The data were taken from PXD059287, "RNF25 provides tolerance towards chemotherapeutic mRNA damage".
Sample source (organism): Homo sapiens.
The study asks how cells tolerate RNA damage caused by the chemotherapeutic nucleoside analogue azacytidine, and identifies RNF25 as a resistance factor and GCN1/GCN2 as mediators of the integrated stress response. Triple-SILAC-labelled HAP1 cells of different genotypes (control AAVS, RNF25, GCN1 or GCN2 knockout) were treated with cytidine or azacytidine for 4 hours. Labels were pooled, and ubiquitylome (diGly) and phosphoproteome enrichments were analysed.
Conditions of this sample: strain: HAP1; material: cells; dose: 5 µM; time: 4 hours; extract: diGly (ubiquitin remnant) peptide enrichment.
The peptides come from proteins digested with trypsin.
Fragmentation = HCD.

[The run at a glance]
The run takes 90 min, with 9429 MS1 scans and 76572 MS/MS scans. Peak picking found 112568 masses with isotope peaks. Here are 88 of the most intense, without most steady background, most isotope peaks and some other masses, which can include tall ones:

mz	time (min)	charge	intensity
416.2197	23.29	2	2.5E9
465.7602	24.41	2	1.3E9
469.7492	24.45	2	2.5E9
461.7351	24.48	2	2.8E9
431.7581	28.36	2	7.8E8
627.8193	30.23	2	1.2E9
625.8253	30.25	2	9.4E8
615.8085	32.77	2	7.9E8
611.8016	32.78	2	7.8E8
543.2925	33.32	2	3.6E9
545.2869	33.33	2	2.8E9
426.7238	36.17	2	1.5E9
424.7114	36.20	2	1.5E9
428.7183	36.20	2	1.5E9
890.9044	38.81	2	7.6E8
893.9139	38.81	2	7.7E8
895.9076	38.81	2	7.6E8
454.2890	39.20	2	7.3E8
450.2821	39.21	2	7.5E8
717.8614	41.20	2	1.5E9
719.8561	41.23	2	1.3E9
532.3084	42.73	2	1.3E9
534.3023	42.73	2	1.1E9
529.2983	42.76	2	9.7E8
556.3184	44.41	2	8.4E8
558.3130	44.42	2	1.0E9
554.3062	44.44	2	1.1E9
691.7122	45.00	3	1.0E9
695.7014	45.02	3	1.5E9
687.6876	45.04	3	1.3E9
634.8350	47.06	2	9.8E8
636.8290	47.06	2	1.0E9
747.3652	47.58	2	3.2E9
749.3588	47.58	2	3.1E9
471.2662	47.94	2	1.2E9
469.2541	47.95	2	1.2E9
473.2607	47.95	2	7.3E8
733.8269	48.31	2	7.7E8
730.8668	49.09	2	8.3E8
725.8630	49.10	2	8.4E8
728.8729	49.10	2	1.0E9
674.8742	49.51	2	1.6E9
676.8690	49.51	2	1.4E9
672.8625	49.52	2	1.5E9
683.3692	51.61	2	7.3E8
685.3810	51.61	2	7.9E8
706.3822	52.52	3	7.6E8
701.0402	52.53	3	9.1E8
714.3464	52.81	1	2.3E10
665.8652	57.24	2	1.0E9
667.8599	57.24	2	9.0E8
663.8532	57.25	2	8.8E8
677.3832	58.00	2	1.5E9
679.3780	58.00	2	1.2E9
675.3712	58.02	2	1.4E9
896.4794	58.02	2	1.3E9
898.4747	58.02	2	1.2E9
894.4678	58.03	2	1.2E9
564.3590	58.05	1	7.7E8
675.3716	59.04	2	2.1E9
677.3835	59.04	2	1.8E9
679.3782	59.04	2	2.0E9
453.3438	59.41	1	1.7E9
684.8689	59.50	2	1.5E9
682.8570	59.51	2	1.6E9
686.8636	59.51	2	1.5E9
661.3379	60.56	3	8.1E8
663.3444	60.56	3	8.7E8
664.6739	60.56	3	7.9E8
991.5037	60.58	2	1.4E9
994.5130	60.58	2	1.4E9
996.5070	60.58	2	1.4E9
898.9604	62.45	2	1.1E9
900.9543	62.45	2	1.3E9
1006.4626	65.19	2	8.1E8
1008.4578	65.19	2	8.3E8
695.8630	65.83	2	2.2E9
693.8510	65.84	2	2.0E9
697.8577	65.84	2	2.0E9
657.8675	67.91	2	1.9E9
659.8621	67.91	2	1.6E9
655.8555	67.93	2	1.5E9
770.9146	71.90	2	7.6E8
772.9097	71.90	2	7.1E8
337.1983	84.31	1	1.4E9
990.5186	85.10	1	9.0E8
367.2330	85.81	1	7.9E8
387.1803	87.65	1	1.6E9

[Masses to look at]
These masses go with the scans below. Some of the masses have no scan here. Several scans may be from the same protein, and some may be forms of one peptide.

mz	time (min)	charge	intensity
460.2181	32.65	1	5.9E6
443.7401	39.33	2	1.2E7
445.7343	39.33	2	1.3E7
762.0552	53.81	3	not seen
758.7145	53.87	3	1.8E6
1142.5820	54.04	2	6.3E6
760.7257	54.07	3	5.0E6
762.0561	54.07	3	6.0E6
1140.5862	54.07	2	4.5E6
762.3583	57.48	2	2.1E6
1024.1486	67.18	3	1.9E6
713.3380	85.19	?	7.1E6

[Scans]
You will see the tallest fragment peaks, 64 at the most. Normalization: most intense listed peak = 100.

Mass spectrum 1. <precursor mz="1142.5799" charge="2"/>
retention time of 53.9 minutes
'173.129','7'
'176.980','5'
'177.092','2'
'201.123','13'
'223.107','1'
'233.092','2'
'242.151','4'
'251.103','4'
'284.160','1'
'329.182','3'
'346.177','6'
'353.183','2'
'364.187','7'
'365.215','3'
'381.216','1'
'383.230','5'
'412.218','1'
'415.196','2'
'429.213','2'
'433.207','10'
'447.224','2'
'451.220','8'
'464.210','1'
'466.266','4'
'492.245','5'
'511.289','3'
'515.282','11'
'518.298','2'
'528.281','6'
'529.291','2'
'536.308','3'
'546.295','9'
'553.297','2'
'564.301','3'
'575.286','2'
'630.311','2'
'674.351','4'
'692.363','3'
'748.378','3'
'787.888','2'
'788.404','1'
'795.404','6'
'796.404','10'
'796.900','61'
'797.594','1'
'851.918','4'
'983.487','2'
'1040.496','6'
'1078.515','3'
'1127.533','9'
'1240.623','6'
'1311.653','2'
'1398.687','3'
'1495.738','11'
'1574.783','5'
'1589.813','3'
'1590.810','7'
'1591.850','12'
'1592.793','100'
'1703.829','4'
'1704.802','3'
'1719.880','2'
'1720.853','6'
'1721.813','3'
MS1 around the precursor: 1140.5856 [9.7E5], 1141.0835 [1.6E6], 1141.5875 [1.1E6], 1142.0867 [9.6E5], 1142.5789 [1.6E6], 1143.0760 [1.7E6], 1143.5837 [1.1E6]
Proposed peptide: TVYSLQPPSALSGGQPADTQTR[+10.0083] [0.99]
Protein: Small kinetochore-associated protein (KNSTRN, Q9Y448)
Interpreted peaks: 1592.793: y16; 796.900: y16 2+; 201.123: b2; 1495.738: y15; 515.282: y4; 433.207: b4-H2O; 1127.533: y11; 546.295: b5-H2O; 451.220: b4; 173.129: a2; 364.187: b3; 346.177: b3-H2O; 1240.623: y12; 1720.853: y17; 1040.496: y10; 492.245: int. YSLQ; 1574.783: y16-H2O; 251.103: int. YS; 851.918: y17-H2O 2+; 1703.829: y17-NH3; 674.351: b6-H2O; 242.151: int. LQ; 466.266: int. PPSAL; 564.301: b5; 692.363: b6; 748.378: y15 2+; 1398.687: y14; 329.182: int. SLQ; 536.308: a5; 787.888: y16-H2O 2+; 1311.653: y13; 630.311: y5; 353.183: int. PPSA; 983.487: y9; 553.297: int. PPSALS; 233.092: int. YS-H2O; 223.107: int. YS-CO

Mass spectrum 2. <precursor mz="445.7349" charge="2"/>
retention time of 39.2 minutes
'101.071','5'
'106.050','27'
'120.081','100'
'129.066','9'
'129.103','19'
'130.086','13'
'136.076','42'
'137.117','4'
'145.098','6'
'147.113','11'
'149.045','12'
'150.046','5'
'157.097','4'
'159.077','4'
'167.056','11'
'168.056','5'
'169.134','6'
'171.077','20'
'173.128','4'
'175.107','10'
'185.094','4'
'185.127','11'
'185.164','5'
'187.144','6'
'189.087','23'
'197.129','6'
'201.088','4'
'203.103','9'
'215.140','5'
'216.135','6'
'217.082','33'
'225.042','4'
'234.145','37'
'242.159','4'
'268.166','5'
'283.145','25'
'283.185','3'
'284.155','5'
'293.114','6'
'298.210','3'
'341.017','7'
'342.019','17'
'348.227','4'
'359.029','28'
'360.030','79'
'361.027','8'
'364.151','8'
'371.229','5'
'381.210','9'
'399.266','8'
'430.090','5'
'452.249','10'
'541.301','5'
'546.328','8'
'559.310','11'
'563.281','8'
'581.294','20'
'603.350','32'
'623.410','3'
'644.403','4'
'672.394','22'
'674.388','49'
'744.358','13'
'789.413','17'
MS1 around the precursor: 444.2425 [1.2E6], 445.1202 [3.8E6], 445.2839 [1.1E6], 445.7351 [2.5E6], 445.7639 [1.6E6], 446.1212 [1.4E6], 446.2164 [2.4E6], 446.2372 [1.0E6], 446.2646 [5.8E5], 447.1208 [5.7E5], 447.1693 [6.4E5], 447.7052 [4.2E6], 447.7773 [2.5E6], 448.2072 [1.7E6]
Proposed peptide: TDAGFTLR[+10.0083] [0.99]
Protein: Vinculin (VCL, P18206)
Interpreted peaks: 120.081: F immonium; 674.388: y6; 217.082: b2; 603.350: y5; 189.087: a2; 789.413: y7; 185.127: y1; 546.328: y4; 298.210: y2

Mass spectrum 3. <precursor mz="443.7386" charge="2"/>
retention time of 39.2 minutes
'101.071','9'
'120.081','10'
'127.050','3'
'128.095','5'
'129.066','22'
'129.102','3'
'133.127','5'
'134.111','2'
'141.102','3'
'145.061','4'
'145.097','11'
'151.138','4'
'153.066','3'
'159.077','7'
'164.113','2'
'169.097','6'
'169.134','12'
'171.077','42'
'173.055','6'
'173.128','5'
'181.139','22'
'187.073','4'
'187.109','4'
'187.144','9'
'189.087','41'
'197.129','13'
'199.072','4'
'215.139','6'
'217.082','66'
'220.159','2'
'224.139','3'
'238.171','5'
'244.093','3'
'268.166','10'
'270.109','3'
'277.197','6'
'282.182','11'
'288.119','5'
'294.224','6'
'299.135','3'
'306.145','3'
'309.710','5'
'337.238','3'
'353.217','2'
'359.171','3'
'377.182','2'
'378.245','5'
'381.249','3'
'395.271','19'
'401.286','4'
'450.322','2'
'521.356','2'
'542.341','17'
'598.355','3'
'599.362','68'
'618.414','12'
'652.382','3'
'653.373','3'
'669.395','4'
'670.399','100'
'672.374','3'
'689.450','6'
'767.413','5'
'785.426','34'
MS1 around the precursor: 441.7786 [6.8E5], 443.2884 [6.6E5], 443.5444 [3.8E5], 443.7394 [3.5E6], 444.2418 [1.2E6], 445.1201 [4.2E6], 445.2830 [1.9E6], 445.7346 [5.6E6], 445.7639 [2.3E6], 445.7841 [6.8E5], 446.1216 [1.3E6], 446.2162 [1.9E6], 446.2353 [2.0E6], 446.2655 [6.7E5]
Compared with scan 2, the neutral mass is about 3.99 Da lighter. Shared peaks include scan 2's b2. Moved by the same mass: that scan's y1 to 181.139, y2 to 294.224, y4 to 542.341, y5 to 599.362, y6 to 670.399.
Proposed peptide: TDAGFTLR[+6.0201] [0.99]
Protein: Vinculin (VCL, P18206)
Interpreted peaks: 670.399: y6; 599.362: y5; 217.082: b2; 189.087: a2; 785.426: y7; 129.066: int. AG; 181.139: y1; 395.271: y3; 542.341: y4; 197.129: int. TL-H2O; 120.081: F immonium; 187.144: int. TL-CO; 101.071: int. AG-CO; 159.077: int. DA-CO; 277.197: y2-NH3; 294.224: y2; 215.139: int. TL; 288.119: b3; 378.245: y3-NH3; 767.413: y7-H2O; 199.072: b2-H2O; 187.073: int. DA; 270.109: b3-H2O; 653.373: y6-NH3; 306.145: int. GFT; 244.093: int. DAG; 652.382: y6-H2O; 377.182: int. AGFT; 164.113: y1-NH3

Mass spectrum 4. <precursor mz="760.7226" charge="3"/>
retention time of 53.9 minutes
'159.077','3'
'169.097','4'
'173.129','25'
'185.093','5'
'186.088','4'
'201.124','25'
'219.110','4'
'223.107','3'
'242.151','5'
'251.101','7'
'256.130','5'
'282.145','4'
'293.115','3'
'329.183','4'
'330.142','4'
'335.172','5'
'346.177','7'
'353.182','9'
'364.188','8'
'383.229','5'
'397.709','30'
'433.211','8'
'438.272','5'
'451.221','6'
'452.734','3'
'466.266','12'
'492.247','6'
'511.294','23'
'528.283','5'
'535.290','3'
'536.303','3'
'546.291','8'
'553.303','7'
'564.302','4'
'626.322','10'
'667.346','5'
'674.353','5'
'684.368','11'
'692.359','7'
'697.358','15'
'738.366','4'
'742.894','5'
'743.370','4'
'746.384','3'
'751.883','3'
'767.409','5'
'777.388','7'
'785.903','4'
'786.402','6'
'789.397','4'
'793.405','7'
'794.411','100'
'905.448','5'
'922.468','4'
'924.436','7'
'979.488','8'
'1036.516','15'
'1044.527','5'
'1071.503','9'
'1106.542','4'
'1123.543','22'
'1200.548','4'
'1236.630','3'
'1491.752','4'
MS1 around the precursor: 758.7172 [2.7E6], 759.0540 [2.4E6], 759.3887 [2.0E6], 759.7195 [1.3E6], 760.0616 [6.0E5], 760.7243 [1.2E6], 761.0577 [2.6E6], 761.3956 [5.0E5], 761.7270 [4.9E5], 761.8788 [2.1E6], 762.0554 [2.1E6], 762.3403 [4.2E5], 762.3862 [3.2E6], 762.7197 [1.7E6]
Against scan 1, the neutral mass is about 4.00 Da lighter. Recurring here: that scan's b2, b3, b4, b5 and b6. Moved by the same mass: that scan's y4 to 511.294, y5 to 626.322, y9 to 979.488, y10 to 1036.516, y11 to 1123.543.
Proposed peptide: TVYSLQPPSALSGGQPADTQTR[+6.0201] [0.99]
Protein: Small kinetochore-associated protein (KNSTRN, Q9Y448)
Interpreted peaks: 794.411: y7; 397.709: y7 2+; 201.124: b2; 173.129: a2; 511.294: y4; 1123.543: y11; 1036.516: y10; 697.358: y6; 466.266: int. PPSAL; 626.322: y5; 353.182: int. PPSA; 546.291: b5-H2O; 433.211: b4-H2O; 979.488: y9; 364.188: b3; 346.177: b3-H2O; 777.388: y7-NH3; 553.303: int. PPSALS; 692.359: b6; 251.101: int. YS; 786.402: y16-NH3 2+; 451.221: b4; 492.247: int. YSLQ; 1044.527: b10; 185.093: int. PS; 242.151: int. LQ; 905.448: y8-NH3; 674.353: b6-H2O; 256.130: int. PSA; 282.145: int. PPS; 169.097: int. PA; 564.302: b5; 785.903: y16-H2O 2+; 1491.752: y15; 186.088: int. GQ; 922.468: y8; 330.142: int. SGGQ; 329.183: int. SLQ; 223.107: int. YS-CO; 452.734: y8-H2O 2+; 1236.630: y12; 746.384: y15 2+; 159.077: int. SA

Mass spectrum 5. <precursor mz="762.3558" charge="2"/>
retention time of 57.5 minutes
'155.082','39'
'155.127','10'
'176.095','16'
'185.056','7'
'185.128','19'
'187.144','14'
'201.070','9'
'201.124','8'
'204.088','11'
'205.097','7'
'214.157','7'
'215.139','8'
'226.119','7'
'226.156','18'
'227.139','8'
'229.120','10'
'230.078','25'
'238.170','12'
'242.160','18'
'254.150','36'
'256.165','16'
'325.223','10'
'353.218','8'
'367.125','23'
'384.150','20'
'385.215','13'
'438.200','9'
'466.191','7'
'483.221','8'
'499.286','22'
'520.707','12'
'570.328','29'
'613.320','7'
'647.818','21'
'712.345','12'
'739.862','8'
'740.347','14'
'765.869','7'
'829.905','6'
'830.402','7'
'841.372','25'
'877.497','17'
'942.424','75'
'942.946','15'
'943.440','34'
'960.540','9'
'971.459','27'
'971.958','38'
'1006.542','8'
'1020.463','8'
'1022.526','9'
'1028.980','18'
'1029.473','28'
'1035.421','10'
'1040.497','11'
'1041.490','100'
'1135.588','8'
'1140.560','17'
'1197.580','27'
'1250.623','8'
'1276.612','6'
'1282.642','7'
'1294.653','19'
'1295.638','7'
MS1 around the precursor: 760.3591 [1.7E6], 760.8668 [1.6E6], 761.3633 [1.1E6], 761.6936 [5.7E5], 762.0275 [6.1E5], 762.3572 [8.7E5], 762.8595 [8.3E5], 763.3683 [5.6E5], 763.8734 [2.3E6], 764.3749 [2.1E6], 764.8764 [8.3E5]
Proposed peptide: no reliable match

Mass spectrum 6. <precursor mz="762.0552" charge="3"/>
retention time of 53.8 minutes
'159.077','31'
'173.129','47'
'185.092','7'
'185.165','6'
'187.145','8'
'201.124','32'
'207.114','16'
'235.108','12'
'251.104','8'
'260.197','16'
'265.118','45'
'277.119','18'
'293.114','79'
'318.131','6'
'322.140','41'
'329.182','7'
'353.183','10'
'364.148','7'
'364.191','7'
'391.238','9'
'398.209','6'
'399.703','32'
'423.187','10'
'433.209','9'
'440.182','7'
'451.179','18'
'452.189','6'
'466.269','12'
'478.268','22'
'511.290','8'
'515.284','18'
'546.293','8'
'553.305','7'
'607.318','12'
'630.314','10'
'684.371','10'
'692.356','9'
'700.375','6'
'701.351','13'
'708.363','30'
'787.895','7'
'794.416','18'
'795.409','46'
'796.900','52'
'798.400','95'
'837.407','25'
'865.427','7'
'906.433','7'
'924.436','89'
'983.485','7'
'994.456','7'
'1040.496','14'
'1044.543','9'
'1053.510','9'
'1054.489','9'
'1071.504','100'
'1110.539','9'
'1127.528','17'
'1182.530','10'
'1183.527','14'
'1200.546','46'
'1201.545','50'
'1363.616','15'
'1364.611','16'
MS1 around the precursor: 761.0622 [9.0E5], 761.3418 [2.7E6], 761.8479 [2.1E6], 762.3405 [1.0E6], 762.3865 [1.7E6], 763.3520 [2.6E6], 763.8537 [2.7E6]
The same neutral mass as scan 1, in a different charge state and at about the same time. Shared peaks include scan 1's b3, b6, y4, y5, y9, y10, y11 and y16 2+.
Proposed peptide: TVYSLQPPSALSGGQPADTQTR[+10.0083] [0.99]
Protein: Small kinetochore-associated protein (KNSTRN, Q9Y448)
Interpreted peaks: 798.400: y7; 796.900: y16 2+; 173.129: a2; 201.124: b2; 399.703: y7 2+; 515.284: y4; 1127.528: y11; 1040.496: y10; 701.351: y6; 466.269: int. PPSAL; 630.314: y5; 353.183: int. PPSA; 1044.543: b10; 433.209: b4-H2O; 692.356: b6; 546.293: b5-H2O; 983.485: y9; 787.895: y16-H2O 2+; 364.191: b3; 329.182: int. SLQ

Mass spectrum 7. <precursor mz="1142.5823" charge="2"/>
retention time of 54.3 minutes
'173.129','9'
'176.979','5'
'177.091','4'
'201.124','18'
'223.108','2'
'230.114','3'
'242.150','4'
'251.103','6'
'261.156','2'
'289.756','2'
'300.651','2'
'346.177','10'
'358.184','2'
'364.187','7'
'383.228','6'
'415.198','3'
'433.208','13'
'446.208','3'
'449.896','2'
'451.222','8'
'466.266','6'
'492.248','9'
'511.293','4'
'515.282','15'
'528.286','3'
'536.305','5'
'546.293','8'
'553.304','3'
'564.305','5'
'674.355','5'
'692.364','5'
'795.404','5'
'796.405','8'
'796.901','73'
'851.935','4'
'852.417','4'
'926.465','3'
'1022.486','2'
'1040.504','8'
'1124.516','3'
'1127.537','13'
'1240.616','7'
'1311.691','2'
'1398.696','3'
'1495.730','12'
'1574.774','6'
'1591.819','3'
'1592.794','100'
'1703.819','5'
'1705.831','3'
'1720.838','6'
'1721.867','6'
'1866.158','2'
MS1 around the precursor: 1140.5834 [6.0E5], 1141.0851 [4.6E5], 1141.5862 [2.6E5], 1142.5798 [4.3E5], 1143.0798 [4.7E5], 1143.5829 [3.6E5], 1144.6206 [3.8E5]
Same precursor as scan 1 and at about the same time. Shared peaks include that scan's y10, y11, y12, y14, y15, y16, y16 2+ and y17.
Proposed peptide: TVYSLQPPSALSGGQPADTQTR[+10.0083] [0.99]
Protein: Small kinetochore-associated protein (KNSTRN, Q9Y448)
Interpreted peaks: 1592.794: y16; 796.901: y16 2+; 201.124: b2; 515.282: y4; 433.208: b4-H2O; 1127.537: y11; 1495.730: y15; 346.177: b3-H2O; 173.129: a2; 492.248: int. YSLQ; 1040.504: y10; 451.222: b4; 546.293: b5-H2O; 1240.616: y12; 364.187: b3; 251.103: int. YS; 466.266: int. PPSAL; 1574.774: y16-H2O; 1720.838: y17; 564.305: b5; 674.355: b6-H2O; 1703.819: y17-NH3; 692.364: b6; 242.150: int. LQ; 851.935: y17-H2O 2+; 852.417: y17-NH3 2+; 230.114: int. TQ; 1398.696: y14; 926.465: y8; 1022.486: y10-H2O; 223.108: int. YS-CO

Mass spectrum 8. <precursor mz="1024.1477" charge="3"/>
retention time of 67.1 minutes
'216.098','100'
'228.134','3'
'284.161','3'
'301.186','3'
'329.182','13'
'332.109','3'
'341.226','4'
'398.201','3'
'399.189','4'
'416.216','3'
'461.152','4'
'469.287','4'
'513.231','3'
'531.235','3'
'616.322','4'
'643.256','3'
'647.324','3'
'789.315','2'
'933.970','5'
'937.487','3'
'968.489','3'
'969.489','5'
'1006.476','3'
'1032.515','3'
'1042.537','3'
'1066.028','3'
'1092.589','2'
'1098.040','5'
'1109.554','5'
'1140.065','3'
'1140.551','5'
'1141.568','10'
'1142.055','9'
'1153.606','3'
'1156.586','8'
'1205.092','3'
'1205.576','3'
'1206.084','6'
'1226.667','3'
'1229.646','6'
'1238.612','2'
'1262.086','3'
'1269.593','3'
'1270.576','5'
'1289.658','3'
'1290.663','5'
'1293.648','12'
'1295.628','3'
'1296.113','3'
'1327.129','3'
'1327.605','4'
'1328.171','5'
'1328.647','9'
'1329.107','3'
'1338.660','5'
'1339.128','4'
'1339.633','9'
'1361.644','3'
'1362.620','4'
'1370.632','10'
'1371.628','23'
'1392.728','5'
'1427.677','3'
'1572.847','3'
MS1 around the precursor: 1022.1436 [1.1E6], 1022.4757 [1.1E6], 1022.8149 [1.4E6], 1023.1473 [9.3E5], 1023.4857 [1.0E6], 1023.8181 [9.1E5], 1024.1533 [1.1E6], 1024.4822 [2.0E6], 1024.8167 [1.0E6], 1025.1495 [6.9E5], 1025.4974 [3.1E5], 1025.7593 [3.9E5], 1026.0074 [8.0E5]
Proposed peptide: TNISDEESEQATEMLVHNAQNLM[+15.9949]QSVK[+8.0142] [0.99]
Protein: Vinculin (VCL, P18206)
Interpreted peaks: 216.098: b2; 1371.628: y24 2+; 329.182: b3; 1293.648: y11; 1141.568: y20 2+; 1339.633: y24-CH4SO 2+; 1156.586: y10; 1229.646: y11-CH4SO; 1206.084: y21 2+; 1392.728: y12; 1109.554: y20-CH4SO 2+; 1270.576: y22 2+; 1098.040: y19 2+; 933.970: y16 2+; 969.489: y17 2+; 461.152: int. SDEE; 341.226: y3; 399.189: b4-NH3; 616.322: y5; 1362.620: y24-H2O 2+; 469.287: y4; 1042.537: y9; 332.109: int. SDE; 1262.086: y22-NH3 2+; 228.134: int. NI; 513.231: b5-H2O; 531.235: b5; 647.324: y11 2+; 1572.847: y14-CH4SO; 937.487: y17-CH4SO 2+; 398.201: b4-H2O; 301.186: a3; 416.216: b4; 643.256: b6-NH3; 789.315: b7; 1092.589: y10-CH4SO

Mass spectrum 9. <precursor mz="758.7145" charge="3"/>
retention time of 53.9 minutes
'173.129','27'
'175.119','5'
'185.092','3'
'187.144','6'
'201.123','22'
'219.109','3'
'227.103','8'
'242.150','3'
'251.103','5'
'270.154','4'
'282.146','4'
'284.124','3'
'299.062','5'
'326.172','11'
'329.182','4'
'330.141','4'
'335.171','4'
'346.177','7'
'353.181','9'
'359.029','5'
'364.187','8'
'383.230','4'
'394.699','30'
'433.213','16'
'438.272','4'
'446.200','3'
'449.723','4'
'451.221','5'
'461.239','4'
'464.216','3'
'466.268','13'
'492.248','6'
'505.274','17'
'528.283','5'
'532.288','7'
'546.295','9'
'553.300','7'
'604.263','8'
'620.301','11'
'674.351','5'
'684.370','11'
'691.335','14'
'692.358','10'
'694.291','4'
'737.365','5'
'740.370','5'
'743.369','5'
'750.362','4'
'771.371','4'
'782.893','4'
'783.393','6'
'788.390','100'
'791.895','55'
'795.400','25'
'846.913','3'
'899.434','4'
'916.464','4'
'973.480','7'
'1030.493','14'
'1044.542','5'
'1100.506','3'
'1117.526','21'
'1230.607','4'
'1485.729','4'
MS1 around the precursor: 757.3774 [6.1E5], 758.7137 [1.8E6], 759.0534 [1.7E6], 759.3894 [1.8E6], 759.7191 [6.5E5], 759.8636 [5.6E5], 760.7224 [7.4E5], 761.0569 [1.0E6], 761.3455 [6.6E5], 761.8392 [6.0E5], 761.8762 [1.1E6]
Against scan 4, the neutral mass is about 6.02 Da lighter. Recurring here: scan 4's b2, b3, b4, b6 and b10. Moved by the same mass, divided by the ion's charge: that scan's y4 to 505.274, y5 to 620.301, y6 to 691.335, y7 to 788.390, y7 2+ to 394.699.
Proposed peptide: TVYSLQPPSALSGGQPADTQTR [0.99]
Protein: Small kinetochore-associated protein (KNSTRN, Q9Y448)
Interpreted peaks: 788.390: y7; 791.895: y16 2+; 394.699: y7 2+; 173.129: a2; 201.123: b2; 1117.526: y11; 505.274: y4; 433.213: b4-H2O; 1030.493: y10; 691.335: y6; 466.268: int. PPSAL; 620.301: y5; 692.358: b6; 546.295: b5-H2O; 353.181: int. PPSA; 364.187: b3; 553.300: int. PPSALS; 492.248: int. YSLQ; 783.393: y16-H2O 2+ M+1; 1044.542: b10; 251.103: int. YS; 743.369: y15 2+; 451.221: b4; 674.351: b6-H2O; 175.119: y1; 1230.607: y12; 1485.729: y15; 330.141: int. SGGQ; 329.182: int. SLQ; 282.146: int. PPS; 782.893: y16-H2O 2+; 771.371: y7-NH3; 449.723: y8-H2O 2+; 846.913: y17-H2O 2+; 284.124: int. PAD; 185.092: int. PS; 242.150: int. LQ; 1100.506: y11-NH3

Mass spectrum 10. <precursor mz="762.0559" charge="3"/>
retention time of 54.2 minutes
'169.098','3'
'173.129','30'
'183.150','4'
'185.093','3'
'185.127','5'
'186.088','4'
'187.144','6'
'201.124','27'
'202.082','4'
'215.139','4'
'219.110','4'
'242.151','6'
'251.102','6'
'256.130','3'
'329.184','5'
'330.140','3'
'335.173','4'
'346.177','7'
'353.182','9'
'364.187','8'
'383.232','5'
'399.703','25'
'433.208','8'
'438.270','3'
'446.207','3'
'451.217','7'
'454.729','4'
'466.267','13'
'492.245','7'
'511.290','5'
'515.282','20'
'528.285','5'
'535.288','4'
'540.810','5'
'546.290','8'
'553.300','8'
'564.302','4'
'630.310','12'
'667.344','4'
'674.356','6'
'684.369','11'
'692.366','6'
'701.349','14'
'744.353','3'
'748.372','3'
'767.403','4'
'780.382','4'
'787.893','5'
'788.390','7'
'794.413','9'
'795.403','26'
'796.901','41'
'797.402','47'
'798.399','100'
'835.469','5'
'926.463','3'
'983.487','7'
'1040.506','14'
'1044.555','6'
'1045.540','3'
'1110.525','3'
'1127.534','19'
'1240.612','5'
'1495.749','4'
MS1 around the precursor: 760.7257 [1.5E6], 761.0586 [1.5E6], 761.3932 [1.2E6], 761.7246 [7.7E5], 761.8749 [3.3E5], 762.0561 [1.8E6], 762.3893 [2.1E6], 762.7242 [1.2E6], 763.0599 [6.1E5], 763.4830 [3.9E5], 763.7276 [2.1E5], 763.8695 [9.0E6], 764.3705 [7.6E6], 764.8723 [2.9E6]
Same neutral mass as scan 1, in a different charge state and at about the same time. The peaks in common include scan 1's y5, y9, y10, y11, y12, y15, y15 2+ and y16 2+.
Proposed peptide: TVYSLQPPSALSGGQPADTQTR[+10.0083] [0.99]
Protein: Small kinetochore-associated protein (KNSTRN, Q9Y448)
Interpreted peaks: 798.399: y7; 797.402: y16 2+ M+1; 796.901: y16 2+; 173.129: a2; 201.124: b2; 399.703: y7 2+; 515.282: y4; 1127.534: y11; 1040.506: y10; 701.349: y6; 466.267: int. PPSAL; 630.310: y5; 353.182: int. PPSA; 553.300: int. PPSALS; 433.208: b4-H2O; 546.290: b5-H2O; 364.187: b3; 346.177: b3-H2O; 492.245: y9 2+; 983.487: y9; 788.390: y16-NH3 2+; 451.217: b4; 692.366: b6; 1044.555: b10; 674.356: b6-H2O; 251.102: int. YS; 242.151: int. LQ; 329.184: int. SLQ; 185.127: y1; 1240.612: y12; 787.893: y16-H2O 2+; 186.088: int. GQ; 1495.749: y15; 454.729: y8-H2O 2+; 780.382: y7-H2O; 564.302: b5; 202.082: int. SGG; 185.093: int. PS; 330.140: int. SGGQ; 256.130: int. PSA; 169.098: int. PA; 926.463: y8; 748.372: y15 2+; 1110.525: y11-NH3

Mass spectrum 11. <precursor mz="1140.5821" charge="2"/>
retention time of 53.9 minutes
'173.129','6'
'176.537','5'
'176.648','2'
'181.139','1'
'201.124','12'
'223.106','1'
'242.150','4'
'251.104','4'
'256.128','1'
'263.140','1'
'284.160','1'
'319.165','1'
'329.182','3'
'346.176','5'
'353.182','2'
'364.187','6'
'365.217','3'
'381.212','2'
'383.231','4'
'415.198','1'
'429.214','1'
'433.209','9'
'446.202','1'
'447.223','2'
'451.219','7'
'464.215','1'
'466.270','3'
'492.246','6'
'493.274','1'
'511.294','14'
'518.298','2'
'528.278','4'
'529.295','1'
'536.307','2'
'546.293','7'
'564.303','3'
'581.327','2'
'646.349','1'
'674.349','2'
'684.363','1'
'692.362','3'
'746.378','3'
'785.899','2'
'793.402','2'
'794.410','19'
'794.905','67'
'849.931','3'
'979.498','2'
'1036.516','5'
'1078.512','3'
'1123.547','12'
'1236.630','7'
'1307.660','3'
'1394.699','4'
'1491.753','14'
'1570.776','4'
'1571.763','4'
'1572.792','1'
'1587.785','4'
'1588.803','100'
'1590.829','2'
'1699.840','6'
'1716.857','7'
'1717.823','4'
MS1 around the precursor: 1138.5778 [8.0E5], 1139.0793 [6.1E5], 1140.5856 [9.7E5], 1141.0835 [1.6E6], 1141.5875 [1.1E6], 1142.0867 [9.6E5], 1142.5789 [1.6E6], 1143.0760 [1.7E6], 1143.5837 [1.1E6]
The same neutral mass as scan 4, at another charge and at about the same time. Recurring here: scan 4's y4, y7, y9, y10, y11, y12, y15 and y15 2+.
Proposed peptide: TVYSLQPPSALSGGQPADTQTR[+6.0201] [0.99]
Protein: Small kinetochore-associated protein (KNSTRN, Q9Y448)
Interpreted peaks: 1588.803: y16; 794.905: y16 2+; 794.410: y7; 1491.753: y15; 511.294: y4; 201.124: b2; 1123.547: y11; 433.209: b4-H2O; 546.293: b5-H2O; 1716.857: y17; 1236.630: y12; 451.219: b4; 173.129: a2; 364.187: b3; 492.246: int. YSLQ; 1699.840: y17-NH3; 346.176: b3-H2O; 1036.516: y10; 1571.763: y16-NH3; 1394.699: y14; 242.150: int. LQ; 251.104: int. YS; 849.931: y17-H2O 2+; 1307.660: y13; 692.362: b6; 329.182: int. SLQ; 564.303: b5; 746.378: y15 2+; 674.349: b6-H2O; 785.899: y16-H2O 2+; 536.307: a5; 979.498: y9; 353.182: int. PPSA; 181.139: y1; 256.128: int. PSA; 223.106: int. YS-CO; 263.140: int. VY

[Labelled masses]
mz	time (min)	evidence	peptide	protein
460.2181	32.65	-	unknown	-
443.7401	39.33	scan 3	TDAGFTLR[+6.0201]	VCL
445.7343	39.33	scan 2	TDAGFTLR[+10.0083]	VCL
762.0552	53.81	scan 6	TVYSLQPPSALSGGQPADTQTR[+10.0083]	KNSTRN
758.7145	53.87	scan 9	TVYSLQPPSALSGGQPADTQTR	KNSTRN
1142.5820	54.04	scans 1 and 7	TVYSLQPPSALSGGQPADTQTR[+10.0083]	KNSTRN
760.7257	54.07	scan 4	TVYSLQPPSALSGGQPADTQTR[+6.0201]	KNSTRN
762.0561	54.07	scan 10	TVYSLQPPSALSGGQPADTQTR[+10.0083]	KNSTRN
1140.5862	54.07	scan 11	TVYSLQPPSALSGGQPADTQTR[+6.0201]	KNSTRN
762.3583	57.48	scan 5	unknown	-
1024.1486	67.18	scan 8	TNISDEESEQATEMLVHNAQNLM[+15.9949]QSVK[+8.0142]	VCL
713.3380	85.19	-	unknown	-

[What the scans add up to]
- Scans 2, 3 and 8: 2 peptides of Vinculin (VCL, P18206). These scans cover residues 1077-1103 and 1118-1125 of its 1134 residues.